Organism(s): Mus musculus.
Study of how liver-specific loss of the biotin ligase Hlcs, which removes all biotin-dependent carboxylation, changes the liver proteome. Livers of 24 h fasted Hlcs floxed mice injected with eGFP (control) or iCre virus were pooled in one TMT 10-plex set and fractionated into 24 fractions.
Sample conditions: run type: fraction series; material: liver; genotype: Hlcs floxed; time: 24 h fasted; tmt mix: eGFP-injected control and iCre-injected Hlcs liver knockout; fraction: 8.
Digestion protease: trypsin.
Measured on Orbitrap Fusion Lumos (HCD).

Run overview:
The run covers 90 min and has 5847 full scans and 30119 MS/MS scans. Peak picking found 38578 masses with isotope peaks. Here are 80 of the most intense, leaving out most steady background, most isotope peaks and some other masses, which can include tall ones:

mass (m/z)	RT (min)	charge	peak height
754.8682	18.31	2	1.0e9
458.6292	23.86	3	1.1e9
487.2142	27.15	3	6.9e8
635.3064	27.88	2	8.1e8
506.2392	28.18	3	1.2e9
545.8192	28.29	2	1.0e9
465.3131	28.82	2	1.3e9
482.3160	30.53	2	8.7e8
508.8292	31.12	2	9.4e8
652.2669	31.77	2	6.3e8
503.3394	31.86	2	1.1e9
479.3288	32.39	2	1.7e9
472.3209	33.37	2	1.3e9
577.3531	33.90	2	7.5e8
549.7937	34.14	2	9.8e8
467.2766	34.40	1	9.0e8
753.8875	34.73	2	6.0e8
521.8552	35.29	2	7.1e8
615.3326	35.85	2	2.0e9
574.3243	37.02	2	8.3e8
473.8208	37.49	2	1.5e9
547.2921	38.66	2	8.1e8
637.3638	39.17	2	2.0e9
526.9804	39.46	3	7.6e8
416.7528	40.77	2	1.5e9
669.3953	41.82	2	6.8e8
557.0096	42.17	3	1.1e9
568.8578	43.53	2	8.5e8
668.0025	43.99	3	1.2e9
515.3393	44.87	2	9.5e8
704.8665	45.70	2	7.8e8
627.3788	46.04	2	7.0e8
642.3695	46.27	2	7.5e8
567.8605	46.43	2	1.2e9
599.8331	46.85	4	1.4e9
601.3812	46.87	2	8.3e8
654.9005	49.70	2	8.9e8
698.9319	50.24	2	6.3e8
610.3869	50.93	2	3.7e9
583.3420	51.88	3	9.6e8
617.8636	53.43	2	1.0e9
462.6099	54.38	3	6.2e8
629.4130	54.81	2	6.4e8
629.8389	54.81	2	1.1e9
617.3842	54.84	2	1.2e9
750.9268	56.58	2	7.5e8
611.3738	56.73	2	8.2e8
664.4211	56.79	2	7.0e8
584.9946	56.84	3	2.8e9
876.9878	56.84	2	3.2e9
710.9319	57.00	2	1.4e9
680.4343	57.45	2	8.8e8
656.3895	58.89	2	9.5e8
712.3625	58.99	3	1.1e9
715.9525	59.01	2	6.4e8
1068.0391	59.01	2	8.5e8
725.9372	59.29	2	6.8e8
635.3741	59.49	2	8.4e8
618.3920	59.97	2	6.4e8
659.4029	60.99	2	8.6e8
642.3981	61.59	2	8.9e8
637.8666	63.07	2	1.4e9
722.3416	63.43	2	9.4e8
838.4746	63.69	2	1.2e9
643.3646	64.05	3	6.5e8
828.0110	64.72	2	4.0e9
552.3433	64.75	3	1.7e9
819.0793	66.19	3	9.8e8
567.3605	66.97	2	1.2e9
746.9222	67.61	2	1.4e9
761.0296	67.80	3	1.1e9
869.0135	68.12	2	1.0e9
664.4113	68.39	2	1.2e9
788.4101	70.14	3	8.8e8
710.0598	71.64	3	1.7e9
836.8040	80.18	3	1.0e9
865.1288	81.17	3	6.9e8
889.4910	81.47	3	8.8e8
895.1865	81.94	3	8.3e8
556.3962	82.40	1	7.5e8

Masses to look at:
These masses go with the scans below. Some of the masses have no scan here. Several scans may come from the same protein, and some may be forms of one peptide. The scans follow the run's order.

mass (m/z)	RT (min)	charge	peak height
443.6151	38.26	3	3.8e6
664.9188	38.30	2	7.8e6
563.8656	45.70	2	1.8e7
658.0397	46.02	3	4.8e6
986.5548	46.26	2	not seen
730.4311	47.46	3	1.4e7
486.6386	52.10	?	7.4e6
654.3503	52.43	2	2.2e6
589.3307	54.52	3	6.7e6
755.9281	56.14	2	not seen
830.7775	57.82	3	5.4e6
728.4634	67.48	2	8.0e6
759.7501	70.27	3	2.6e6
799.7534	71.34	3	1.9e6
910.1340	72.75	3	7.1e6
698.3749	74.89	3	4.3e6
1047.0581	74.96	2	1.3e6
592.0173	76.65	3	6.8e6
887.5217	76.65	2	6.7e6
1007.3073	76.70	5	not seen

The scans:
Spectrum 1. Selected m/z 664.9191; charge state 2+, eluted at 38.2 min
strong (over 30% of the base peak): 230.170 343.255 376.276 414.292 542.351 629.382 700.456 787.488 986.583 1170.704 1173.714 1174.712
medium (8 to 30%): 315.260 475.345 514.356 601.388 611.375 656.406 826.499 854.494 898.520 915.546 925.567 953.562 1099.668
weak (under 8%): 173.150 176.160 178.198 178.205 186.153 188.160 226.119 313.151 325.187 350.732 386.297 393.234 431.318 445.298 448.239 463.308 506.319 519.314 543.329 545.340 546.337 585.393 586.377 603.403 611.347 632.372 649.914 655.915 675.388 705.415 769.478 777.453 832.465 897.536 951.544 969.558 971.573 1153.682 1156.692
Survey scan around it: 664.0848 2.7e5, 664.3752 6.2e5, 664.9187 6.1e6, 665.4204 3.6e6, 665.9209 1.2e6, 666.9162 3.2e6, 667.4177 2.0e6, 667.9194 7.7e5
Interpretation: [+229.1629]-LAQSPQVK[+229.1629]
Confidence in the match: confident
Annotation:
int(PQ)	226.12
tag ion	230.17
int(QSP)	313.15
a1	315.26
int(PQV)	325.19
b1	343.26
y4++	350.73
y1	376.28
a2	386.30
b2	414.29
y2	475.35
a3	514.36
b3	542.35
y3-H2O	585.39
y3-NH3	586.38
a4	601.39
y3	603.40
b4-H2O	611.38
b4	629.38
precursor-H2O++	655.92
precursor-NH3++	656.41
y4	700.46
y5-H2O	769.48
y5	787.49
a6	826.50
b6	854.49
y6-H2O	897.54
y6-NH3	898.52
y6	915.55
a7	925.57
b7	953.56
y7-NH3	969.56
y7	986.58

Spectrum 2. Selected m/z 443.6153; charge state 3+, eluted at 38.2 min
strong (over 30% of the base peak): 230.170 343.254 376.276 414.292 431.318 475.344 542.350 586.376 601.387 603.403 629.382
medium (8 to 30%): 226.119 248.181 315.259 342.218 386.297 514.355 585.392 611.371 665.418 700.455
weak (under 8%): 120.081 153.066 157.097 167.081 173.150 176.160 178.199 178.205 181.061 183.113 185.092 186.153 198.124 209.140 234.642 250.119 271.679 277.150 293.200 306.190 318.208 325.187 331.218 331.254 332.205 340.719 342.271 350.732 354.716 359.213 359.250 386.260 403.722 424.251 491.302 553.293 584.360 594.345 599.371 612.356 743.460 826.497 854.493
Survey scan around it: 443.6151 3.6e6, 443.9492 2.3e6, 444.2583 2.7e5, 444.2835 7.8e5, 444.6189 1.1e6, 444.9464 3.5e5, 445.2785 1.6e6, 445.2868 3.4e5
The same neutral mass as scan 1, in a different charge state and at about the same time. Recurring here: that scan's b3, b4, b6, y1, y2, y3, y4 and y4++.
Interpretation: [+229.1629]-LAQSPQVK[+229.1629]
Confidence in the match: confident
Annotation:
int(SP-CO)	157.10
int(SP-H2O)	167.08
int(SP)	185.09
int(PQ-CO)	198.12
int(PQ)	226.12
tag ion	230.17
a1	315.26
int(PQV)	325.19
y4-NH3++	342.22
b1	343.25
y4++	350.73
y1-NH3	359.25
y1	376.28
a2	386.30
b2	414.29
y2	475.34
a3	514.36
b3	542.35
y3-H2O	585.39
y3-NH3	586.38
a4	601.39
y3	603.40
b4-H2O	611.37
b4-NH3	612.36
b4	629.38
y4	700.46
a6	826.50
b6	854.49

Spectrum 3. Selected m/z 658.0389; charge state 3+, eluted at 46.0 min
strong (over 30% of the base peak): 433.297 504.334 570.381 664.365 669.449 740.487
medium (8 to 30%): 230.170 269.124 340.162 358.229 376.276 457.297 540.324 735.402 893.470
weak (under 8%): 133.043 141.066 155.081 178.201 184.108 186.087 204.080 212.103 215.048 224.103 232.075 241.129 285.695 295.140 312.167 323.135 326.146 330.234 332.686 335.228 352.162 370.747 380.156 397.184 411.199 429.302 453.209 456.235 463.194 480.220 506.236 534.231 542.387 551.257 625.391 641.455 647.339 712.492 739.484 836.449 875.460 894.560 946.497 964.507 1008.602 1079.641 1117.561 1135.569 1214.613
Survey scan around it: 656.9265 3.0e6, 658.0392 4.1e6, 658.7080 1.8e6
Interpretation: [+229.1629]-QVLVAPGNAGTAC[+57.0215]AGK[+229.1629]
Confidence in the match: confident
Annotation:
C(cam) immonium	133.04
int(PG)	155.08
int(NA)	186.09
int(AC[+57.0215]-CO)	204.08
tag ion	230.17
int(AC[+57.0215])	232.08
int(PGN)	269.12
a1	330.23
y4++	332.69
int(APGN)	340.16
b1	358.23
y1	376.28
int(PGNAG)	397.18
a2	429.30
y2	433.30
b2	457.30
y3	504.33
a3	542.39
b3	570.38
a4	641.46
y4-NH3	647.34
y4	664.37
b4	669.45
a5	712.49
y5	735.40
b5	740.49
y6	836.45
y7-H2O	875.46
y7	893.47
b7	894.56
y8-H2O	946.50
y8	964.51
b8	1008.60
b9	1079.64
y10-H2O	1117.56
y10	1135.57
y11-H2O	1214.61

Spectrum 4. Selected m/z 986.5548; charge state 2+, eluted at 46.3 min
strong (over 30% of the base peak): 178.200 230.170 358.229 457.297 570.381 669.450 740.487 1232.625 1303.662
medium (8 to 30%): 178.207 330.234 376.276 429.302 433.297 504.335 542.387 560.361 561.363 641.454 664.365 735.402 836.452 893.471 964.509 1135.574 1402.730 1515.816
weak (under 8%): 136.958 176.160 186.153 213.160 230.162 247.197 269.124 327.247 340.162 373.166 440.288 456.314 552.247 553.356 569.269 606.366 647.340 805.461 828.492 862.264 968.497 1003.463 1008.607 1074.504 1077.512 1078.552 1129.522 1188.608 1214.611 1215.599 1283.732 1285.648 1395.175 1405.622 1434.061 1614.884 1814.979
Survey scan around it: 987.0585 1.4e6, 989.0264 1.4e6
Same neutral mass as scan 3, in a different charge state and at about the same time. The peaks in common include scan 3's y2, y3, y4, y5, y6, y7, y8 and y10.
Interpretation: [+229.1629]-QVLVAPGNAGTAC[+57.0215]AGK[+229.1629]
Confidence in the match: confident
Annotation:
int(VL)	213.16
tag ion	230.17
int(PGN)	269.12
a1	330.23
int(APGN)	340.16
b1	358.23
y1	376.28
a2	429.30
y2	433.30
b2	457.30
y3	504.34
a3	542.39
b3-NH3	553.36
b3	570.38
a4	641.45
y4-NH3	647.34
y4	664.37
b4	669.45
y5	735.40
b5	740.49
y6	836.45
y7	893.47
y8	964.51
b8	1008.61
y9	1078.55
y10	1135.57
y11-H2O	1214.61
y11-NH3	1215.60
y11	1232.63
y12-H2O	1285.65
y12	1303.66
y13	1402.73
y14	1515.82
y15	1614.88

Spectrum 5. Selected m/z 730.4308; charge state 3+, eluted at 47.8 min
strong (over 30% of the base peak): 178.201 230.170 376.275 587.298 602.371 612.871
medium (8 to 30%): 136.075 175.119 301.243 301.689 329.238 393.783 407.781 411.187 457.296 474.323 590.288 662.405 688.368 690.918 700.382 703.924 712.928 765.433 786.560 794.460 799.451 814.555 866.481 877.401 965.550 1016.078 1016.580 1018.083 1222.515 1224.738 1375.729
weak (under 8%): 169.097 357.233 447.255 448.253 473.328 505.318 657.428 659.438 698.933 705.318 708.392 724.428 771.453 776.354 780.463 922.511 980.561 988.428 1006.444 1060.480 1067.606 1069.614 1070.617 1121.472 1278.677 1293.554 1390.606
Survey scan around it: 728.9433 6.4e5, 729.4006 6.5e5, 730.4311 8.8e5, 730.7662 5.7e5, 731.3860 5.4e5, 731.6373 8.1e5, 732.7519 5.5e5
Interpretation: [+229.1629]-VQK[+229.1629]PPTDVTYPEK[+229.1629]
Confidence in the match: confident
Annotation:
Y immonium	136.08
tag ion	230.17
a1	301.24
y3++	301.69
b1	329.24
y1	376.28
b3++	407.78
int(PPTD)	411.19
b2	457.30
y2	505.32
y3	602.37
b7++	612.87
b8++	662.41
y10++	688.37
b9-H2O++	703.92
b9++	712.93
precursor-H2O+++	724.43
y4	765.43
a3	786.56
b10++	794.46
b3	814.56
y5	866.48
y12-NH3++	922.51
y6	965.55
b7	1224.74
y9	1278.68
y10	1375.73

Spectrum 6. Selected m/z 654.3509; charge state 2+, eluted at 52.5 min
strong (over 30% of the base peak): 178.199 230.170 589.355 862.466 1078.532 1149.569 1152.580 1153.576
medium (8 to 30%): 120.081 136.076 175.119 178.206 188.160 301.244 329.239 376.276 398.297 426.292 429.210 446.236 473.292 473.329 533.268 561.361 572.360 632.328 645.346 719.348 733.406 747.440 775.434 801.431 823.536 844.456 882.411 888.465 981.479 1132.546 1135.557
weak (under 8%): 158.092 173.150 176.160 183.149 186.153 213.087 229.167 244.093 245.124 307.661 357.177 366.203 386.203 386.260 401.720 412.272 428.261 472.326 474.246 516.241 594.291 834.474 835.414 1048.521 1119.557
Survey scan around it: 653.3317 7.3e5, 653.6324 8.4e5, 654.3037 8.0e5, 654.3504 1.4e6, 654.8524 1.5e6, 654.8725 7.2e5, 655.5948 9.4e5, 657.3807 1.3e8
Interpretation: [+229.1629]-PVYWSPSSR
Confidence in the match: confident
Annotation:
Y immonium	136.08
y1-NH3	158.09
y1	175.12
tag ion	230.17
y2-NH3	245.12
a2	398.30
b2	426.29
y4-NH3	429.21
y4	446.24
y5-NH3	516.24
y5	533.27
a3	561.36
b3	589.36
precursor-H2O++	645.35
y6	719.35
a4	747.44
b4	775.43
a5	834.47
b5-H2O	844.46
b5	862.47
y7	882.41
y8	981.48

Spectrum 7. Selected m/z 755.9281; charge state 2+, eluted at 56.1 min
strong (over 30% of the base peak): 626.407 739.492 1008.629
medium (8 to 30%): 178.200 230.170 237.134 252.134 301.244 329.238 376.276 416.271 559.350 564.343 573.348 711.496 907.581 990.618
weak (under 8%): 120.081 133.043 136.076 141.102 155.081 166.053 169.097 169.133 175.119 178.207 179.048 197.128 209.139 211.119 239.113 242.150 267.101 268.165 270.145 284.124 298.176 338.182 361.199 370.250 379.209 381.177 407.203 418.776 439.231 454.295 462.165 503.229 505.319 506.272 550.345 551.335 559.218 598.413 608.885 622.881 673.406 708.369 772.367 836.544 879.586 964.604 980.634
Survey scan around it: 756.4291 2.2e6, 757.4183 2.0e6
Interpretation: [+229.1629]-VSPLLPATHVTM[+15.9949]
Confidence in the match: confident
Annotation:
int(PA-CO)	141.10
y1	166.05
int(PA)	169.10
int(HV-CO)	209.14
int(TH-CO)	211.12
tag ion	230.17
int(HV)	237.13
int(TH)	239.11
int(PAT-H2O)	252.13
y2	267.10
int(PAT)	270.15
int(SPL)	298.18
a1	301.24
b1	329.24
int(THV)	338.18
int(PATH)	407.20
b2	416.27
y4-CH4SO	439.23
y4	503.23
int(PATHV)	506.27
b9-H2O++	564.34
b9++	573.35
a4	598.41
b10++	622.88
b4	626.41
b11++	673.41
y7-CH4SO	708.37
a5	711.50
b5	739.49
y7	772.37
b6	836.54
a7	879.59
b7	907.58
a8	980.63
b8-H2O	990.62
b8	1008.63

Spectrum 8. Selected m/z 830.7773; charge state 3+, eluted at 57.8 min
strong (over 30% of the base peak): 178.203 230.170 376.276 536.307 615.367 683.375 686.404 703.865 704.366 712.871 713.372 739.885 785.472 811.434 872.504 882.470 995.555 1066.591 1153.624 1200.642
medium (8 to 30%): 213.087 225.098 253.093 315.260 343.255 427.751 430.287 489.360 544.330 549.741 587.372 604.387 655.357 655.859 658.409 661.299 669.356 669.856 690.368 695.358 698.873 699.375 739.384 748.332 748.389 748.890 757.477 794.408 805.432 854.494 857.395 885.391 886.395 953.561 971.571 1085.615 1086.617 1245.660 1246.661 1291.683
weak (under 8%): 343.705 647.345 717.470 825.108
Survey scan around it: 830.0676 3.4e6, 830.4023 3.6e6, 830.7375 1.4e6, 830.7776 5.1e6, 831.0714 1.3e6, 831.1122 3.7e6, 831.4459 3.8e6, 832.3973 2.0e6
Interpretation: [+229.1629]-ISNAAVSVNDHSALAQFC[+57.0215]K[+229.1629]
Confidence in the match: confident
Annotation:
int(HS)	225.10
tag ion	230.17
int(DH)	253.09
a1	315.26
b1	343.26
y1	376.28
b2	430.29
y2	536.31
b3	544.33
a4	587.37
b4	615.37
a5	658.41
b11++	669.36
b11++ isotope	669.86
y3	683.38
b5	686.40
b12-H2O++	703.87
b12-H2O++ isotope	704.37
b12++	712.87
b12++ isotope	713.37
b13-H2O++	739.38
b13++	748.39
b13++ isotope	748.89
a6	757.48
b6	785.47
y4-NH3	794.41
y4	811.43
precursor-NH3+++	825.11
b7-H2O	854.49
b7	872.50
y5	882.47
b8-H2O	953.56
b8	971.57
y6	995.56
y7	1066.59
b9	1085.62
b9 isotope	1086.62
y8	1153.62
b10	1200.64
precursor++	1245.66
Likely interfering peptide: [+229.1629]-DGSGDSHPDFPEDADIDLK[+229.1629]/3 at m/z 830.07, with y2 489.36, y3 604.39, b5 661.30, y4 717.47, b6 748.33, b7 885.39

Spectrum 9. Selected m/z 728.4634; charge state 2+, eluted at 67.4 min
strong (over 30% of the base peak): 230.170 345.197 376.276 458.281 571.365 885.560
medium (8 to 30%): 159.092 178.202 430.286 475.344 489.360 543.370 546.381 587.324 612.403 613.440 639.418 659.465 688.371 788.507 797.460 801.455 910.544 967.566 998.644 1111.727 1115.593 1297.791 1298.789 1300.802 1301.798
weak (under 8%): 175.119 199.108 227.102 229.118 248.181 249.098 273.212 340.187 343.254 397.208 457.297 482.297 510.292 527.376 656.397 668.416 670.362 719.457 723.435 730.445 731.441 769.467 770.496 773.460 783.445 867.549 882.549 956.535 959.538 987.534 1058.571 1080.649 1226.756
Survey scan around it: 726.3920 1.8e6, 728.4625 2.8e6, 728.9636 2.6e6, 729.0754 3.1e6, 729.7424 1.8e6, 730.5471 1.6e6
Interpretation: [+229.1629]-DILPELGIK[+229.1629]
Confidence in the match: confident
Annotation:
int(PE-CO)	199.11
int(PE)	227.10
tag ion	230.17
int(LPE)	340.19
b1	345.20
y1	376.28
int(PELG)	397.21
a2	430.29
b2	458.28
y2	489.36
int(PELGI)	510.29
a3	543.37
y3	546.38
b3	571.37
y4	659.47
b4	668.42
precursor-H2O++	719.46
a5	769.47
y5-H2O	770.50
y5	788.51
b5	797.46
y6-H2O	867.55
a6	882.55
y6	885.56
b6	910.54
b7	967.57
y7	998.64
b8	1080.65
y8	1111.73
Likely interfering peptide: [+229.1629]-LEDTLWAGLTDQHVK[+229.1629]/3 at m/z 728.74, with y2 475.34, b3 587.32, y3 612.40, b4 688.37, b5 801.46, y6 956.54, b6 987.53, b7 1058.57, b8 1115.59

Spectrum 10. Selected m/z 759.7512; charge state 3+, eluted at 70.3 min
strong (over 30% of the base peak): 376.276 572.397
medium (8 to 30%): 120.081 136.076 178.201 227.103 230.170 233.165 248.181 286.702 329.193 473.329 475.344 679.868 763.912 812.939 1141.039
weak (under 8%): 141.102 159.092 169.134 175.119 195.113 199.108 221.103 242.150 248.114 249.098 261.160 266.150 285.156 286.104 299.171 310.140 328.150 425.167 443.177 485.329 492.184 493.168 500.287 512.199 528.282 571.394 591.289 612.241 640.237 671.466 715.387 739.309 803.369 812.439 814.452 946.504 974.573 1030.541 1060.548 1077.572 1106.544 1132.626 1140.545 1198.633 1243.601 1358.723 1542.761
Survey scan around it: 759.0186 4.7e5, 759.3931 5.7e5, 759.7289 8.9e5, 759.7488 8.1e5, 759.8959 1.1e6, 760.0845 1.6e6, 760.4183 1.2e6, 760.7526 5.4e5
Interpretation: FLLGNLTGFNPETDSVPVK[+229.1629]
Confidence in the match: probable
Annotation:
F immonium	120.08
int(PE-CO)	199.11
int(PE)	227.10
tag ion	230.17
a2	233.17
b2	261.16
int(LGN)	285.16
y3++	286.70
int(PET-H2O)	310.14
int(PET)	328.15
y1	376.28
int(PETD)	443.18
y2	475.34
b5-NH3	528.28
y3	572.40
y4	671.47
b9-NH3	946.50
y7	974.57
b10-NH3	1060.55
b10	1077.57

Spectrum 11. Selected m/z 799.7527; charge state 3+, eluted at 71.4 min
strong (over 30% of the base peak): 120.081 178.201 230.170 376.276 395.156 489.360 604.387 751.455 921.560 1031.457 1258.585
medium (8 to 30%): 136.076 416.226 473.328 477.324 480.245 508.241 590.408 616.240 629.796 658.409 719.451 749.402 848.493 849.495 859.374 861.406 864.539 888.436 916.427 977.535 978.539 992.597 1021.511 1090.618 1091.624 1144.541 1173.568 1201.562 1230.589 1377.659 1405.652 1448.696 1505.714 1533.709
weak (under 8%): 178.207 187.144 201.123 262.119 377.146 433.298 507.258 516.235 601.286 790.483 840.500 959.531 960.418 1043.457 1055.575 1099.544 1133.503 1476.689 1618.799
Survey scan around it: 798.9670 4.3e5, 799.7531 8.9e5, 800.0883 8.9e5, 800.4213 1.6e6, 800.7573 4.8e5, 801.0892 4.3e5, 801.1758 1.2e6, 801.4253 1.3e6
Interpretation: ATSRPGC[+57.0215]SVDLGGFAGLFDLK[+229.1629]
Confidence in the match: confident
Annotation:
F immonium	120.08
tag ion	230.17
int(GGF)	262.12
y1	376.28
b4	416.23
y2	489.36
b10++	516.24
b12++	601.29
y3	604.39
int(PGC[+57.0215]SVD)	616.24
b13++	629.80
y4	751.46
y5	864.54
b18-H2O++	888.44
b9	916.43
y6	921.56
y7	992.60
b10	1031.46
b11	1144.54
a12	1173.57
b12	1201.56
a13	1230.59
b13	1258.59
a14	1377.66
b14	1405.65
a15	1448.70
b15	1476.69
a16	1505.71
b16	1533.71

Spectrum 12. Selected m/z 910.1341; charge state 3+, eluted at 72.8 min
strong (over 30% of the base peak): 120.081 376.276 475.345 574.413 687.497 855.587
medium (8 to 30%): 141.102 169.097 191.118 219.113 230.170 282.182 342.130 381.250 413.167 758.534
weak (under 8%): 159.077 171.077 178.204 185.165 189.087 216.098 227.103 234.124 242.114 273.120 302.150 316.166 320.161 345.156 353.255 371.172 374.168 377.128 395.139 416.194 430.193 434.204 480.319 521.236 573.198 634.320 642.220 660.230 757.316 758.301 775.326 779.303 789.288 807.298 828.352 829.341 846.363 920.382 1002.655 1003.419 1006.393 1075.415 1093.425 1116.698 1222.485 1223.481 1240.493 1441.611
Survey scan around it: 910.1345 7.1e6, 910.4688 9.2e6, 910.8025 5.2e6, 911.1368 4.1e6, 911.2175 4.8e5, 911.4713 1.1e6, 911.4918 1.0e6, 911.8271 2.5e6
Interpretation: AFTNPEDAC[+57.0215]SFITSANFPALVVK[+229.1629]
Confidence in the match: confident
Annotation:
F immonium	120.08
int(PA-CO)	141.10
int(SA)	159.08
int(PA)	169.10
int(TS-H2O)	171.08
int(TS)	189.09
a2	191.12
int(TN)	216.10
b2	219.11
int(PE)	227.10
tag ion	230.17
int(SAN)	273.12
int(PAL)	282.18
b3-H2O	302.15
int(FPA)	316.17
b3	320.16
int(PED)	342.13
int(TSAN)	374.17
y1	376.28
int(C[+57.0215]SF-H2O)	377.13
int(PALV)	381.25
int(C[+57.0215]SF)	395.14
int(PEDA)	413.17
b4-H2O	416.19
b4	434.20
y2	475.35
int(PALVV)	480.32
int(PEDAC[+57.0215])	573.20
y3	574.41
int(PEDAC[+57.0215]S)	660.23
y4	687.50
b7-H2O	757.32
b7-NH3	758.30
y5	758.53
b7	775.33
b8-H2O	828.35
b8-NH3	829.34
b8	846.36
y6	855.59
y7	1002.66
b9	1006.39
b10-H2O	1075.42
b10	1093.43
y8	1116.70
b11-H2O	1222.49
b11-H2O isotope	1223.48
b11	1240.49

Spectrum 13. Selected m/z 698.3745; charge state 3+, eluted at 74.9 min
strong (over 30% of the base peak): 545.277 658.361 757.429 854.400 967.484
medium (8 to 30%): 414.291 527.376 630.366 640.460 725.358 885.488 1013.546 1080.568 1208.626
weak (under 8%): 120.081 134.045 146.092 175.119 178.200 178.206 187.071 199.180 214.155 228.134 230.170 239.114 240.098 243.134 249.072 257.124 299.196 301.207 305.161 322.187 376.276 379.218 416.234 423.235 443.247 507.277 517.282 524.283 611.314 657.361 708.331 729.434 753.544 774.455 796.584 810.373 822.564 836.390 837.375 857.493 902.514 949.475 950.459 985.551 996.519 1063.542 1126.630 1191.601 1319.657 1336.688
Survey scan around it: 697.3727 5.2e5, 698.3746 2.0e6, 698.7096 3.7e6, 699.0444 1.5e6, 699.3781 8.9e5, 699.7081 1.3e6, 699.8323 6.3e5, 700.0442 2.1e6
Interpretation: [+229.1629]-GEEIVQQLIENSTTFR
Confidence in the match: confident
Annotation:
F immonium	120.08
y1	175.12
int(VQ)	228.13
tag ion	230.17
int(EI)	243.13
int(QQ)	257.12
y2-NH3	305.16
y2	322.19
b2	416.23
y3	423.24
a3	517.28
y4	524.28
b3	545.28
y5	611.31
a4	630.37
b4	658.36
y6-NH3	708.33
y6	725.36
a5	729.43
b5	757.43
y7-H2O	836.39
y7-NH3	837.38
y7	854.40
a6	857.49
b6	885.49
y8-H2O	949.48
y8-NH3	950.46
y8	967.48
a7	985.55
b7-NH3	996.52
b7	1013.55
y9-NH3	1063.54
y9	1080.57
b8	1126.63
y10-NH3	1191.60
y10	1208.63
y11-NH3	1319.66
y11	1336.69

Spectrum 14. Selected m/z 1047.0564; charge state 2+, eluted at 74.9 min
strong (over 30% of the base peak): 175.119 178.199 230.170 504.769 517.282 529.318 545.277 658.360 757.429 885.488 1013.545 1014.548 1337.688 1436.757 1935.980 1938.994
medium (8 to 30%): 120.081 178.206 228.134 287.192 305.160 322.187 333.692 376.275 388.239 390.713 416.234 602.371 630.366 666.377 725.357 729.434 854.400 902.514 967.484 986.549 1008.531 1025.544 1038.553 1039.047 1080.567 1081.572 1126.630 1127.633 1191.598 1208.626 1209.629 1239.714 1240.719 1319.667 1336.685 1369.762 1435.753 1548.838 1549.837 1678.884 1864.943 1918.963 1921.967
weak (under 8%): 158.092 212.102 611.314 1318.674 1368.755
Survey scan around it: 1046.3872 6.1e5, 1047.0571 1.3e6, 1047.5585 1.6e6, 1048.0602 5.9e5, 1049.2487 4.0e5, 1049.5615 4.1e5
Same neutral mass as scan 13, at another charge and at about the same time. Recurring here: scan 13's y2, y5, y6, y7, y8, y9, y10 and y11.
Interpretation: [+229.1629]-GEEIVQQLIENSTTFR
Confidence in the match: confident
Annotation:
F immonium	120.08
y1-NH3	158.09
y1	175.12
int(VQ)	228.13
tag ion	230.17
b1	287.19
y2-NH3	305.16
y2	322.19
a2	388.24
b2	416.23
a3	517.28
b3	545.28
y5	611.31
a4	630.37
b4	658.36
y6	725.36
a5	729.43
b5	757.43
y7	854.40
b6	885.49
y8	967.48
b7	1013.55
b7 isotope	1014.55
precursor-NH3++	1038.55
precursor-NH3++ isotope	1039.05
y9	1080.57
y9 isotope	1081.57
b8	1126.63
y10-NH3	1191.60
y10	1208.63
y10 isotope	1209.63
b9	1239.71
b9 isotope	1240.72
y11-H2O	1318.67
y11-NH3	1319.67
y11	1336.69
b10	1368.76
b10 isotope	1369.76
y12	1435.75
y13	1548.84

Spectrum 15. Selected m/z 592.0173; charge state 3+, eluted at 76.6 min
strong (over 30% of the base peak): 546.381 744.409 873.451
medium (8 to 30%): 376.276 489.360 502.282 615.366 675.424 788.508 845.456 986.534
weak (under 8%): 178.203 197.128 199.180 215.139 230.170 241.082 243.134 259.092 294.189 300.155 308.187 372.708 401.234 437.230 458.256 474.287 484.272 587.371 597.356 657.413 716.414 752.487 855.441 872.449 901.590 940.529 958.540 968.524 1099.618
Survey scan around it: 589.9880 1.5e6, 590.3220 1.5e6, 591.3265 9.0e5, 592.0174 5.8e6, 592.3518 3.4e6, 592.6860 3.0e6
Interpretation: [+229.1629]-GNTLEEILEGLK[+229.1629]
Confidence in the match: confident
Annotation:
int(TL-H2O)	197.13
int(TL)	215.14
tag ion	230.17
int(EE-H2O)	241.08
int(LE)	243.13
int(EE)	259.09
int(LEG)	300.16
y1	376.28
b2	401.23
a3	474.29
b3-H2O	484.27
y2	489.36
b3	502.28
y3	546.38
a4	587.37
b4-H2O	597.36
b4	615.37
y4-H2O	657.41
y4	675.42
a5	716.41
b5	744.41
y5	788.51
a6	845.46
b6-H2O	855.44
b6	873.45
y6	901.59
a7	958.54
b7-H2O	968.52
b7	986.53
b8	1099.62

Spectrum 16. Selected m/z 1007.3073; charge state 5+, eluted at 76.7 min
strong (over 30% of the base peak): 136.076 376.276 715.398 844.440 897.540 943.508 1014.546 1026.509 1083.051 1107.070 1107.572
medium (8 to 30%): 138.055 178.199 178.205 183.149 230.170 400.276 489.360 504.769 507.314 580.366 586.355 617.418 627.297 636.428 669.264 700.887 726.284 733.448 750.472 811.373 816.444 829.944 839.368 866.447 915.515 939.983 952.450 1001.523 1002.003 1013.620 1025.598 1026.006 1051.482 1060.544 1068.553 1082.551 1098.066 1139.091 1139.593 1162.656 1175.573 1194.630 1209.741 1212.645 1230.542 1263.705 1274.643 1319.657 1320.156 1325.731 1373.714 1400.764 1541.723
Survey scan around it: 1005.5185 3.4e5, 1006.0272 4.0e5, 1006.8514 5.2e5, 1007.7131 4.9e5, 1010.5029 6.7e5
Interpretation: [+229.1629]-GLWEEVAPTLPDGHFDGILYDTYPLSEEAWHTHQFNFIK[+229.1629] at M+1
Confidence in the match: confident
Annotation:
Y immonium	136.08
tag ion	230.17
y1	376.28
b2	400.28
y2	489.36
b3	586.36
int(PLSEEA)	627.30
y3	636.43
int(PDGHFD)	669.26
y9++	700.89
b4	715.40
y4-NH3	733.45
y4	750.47
a5	816.44
b5	844.44
b14++	866.45
y5	897.54
a6	915.52
b15++	939.98
b6	943.51
y14++	1002.00
b7	1014.55
y6	1025.60
b17++	1026.01
b17++ isotope	1026.51
b18++	1082.55
b18++ isotope	1083.05
y16-H2O++	1098.07
y16++	1107.07
y16++ isotope	1107.57
b19++	1139.09
b19++ isotope	1139.59
y7	1162.66
b9-H2O	1194.63
b9	1212.65
y8	1263.71
b22-H2O++	1319.66
b22-H2O++ isotope	1320.16
b10	1325.73
y9	1400.76

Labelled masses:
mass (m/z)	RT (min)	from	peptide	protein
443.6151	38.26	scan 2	[+229.1629]-LAQSPQVK[+229.1629]	Gart
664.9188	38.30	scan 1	[+229.1629]-LAQSPQVK[+229.1629]	Gart
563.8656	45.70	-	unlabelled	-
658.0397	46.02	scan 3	[+229.1629]-QVLVAPGNAGTAC[+57.0215]AGK[+229.1629]	Gart
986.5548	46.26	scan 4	[+229.1629]-QVLVAPGNAGTAC[+57.0215]AGK[+229.1629]	Gart
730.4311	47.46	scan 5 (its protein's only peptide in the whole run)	[+229.1629]-VQK[+229.1629]PPTDVTYPEK[+229.1629]	Ndufv3 (rests on one peptide)
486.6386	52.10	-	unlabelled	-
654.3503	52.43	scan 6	[+229.1629]-PVYWSPSSR	Iars2
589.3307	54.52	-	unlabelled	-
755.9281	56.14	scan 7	[+229.1629]-VSPLLPATHVTM[+15.9949]	Iars2
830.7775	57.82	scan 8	[+229.1629]-ISNAAVSVNDHSALAQFC[+57.0215]K[+229.1629]	Gart
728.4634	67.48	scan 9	[+229.1629]-DILPELGIK[+229.1629]	Serpina3m (or a close relative)
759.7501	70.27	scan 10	FLLGNLTGFNPETDSVPVK[+229.1629]	Iars2
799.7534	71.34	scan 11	ATSRPGC[+57.0215]SVDLGGFAGLFDLK[+229.1629]	Gart
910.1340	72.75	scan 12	AFTNPEDAC[+57.0215]SFITSANFPALVVK[+229.1629]	Gart
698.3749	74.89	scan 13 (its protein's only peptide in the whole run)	[+229.1629]-GEEIVQQLIENSTTFR	Trmt6 (rests on one peptide)
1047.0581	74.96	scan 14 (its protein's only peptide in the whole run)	[+229.1629]-GEEIVQQLIENSTTFR	Trmt6 (rests on one peptide)
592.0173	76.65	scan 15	[+229.1629]-GNTLEEILEGLK[+229.1629]	Serpina3m (or a close relative)
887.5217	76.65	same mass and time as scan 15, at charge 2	[+229.1629]-GNTLEEILEGLK[+229.1629]	Serpina3m (or a close relative)
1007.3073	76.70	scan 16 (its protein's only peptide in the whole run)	[+229.1629]-GLWEEVAPTLPDGHFDGILYDTYPLSEEAWHTHQFNFIK[+229.1629] at M+1	Gamt (rests on one peptide)

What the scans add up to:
- Scans 1, 2, 3, 4, 8, 11 and 12: 5 peptides of Trifunctional purine biosynthetic protein adenosine-3 (Gart, Q64737). These scans cover residues 21-63, 126-148 and 460-480 of its 1010 residues.
- Scans 6, 7 and 10: 3 peptides of Isoleucine--tRNA ligase, mitochondrial (Iars2, Q8BIJ6). These scans cover residues 242-250, 373-384 and 732-750 of its 1012 residues.
- Scans 9 and 15: 2 peptides of Serine protease inhibitor A3M (Serpina3m, Q03734). These scans cover residues 91-102 and 324-332 of its 418 residues. Each could also come from a close relative.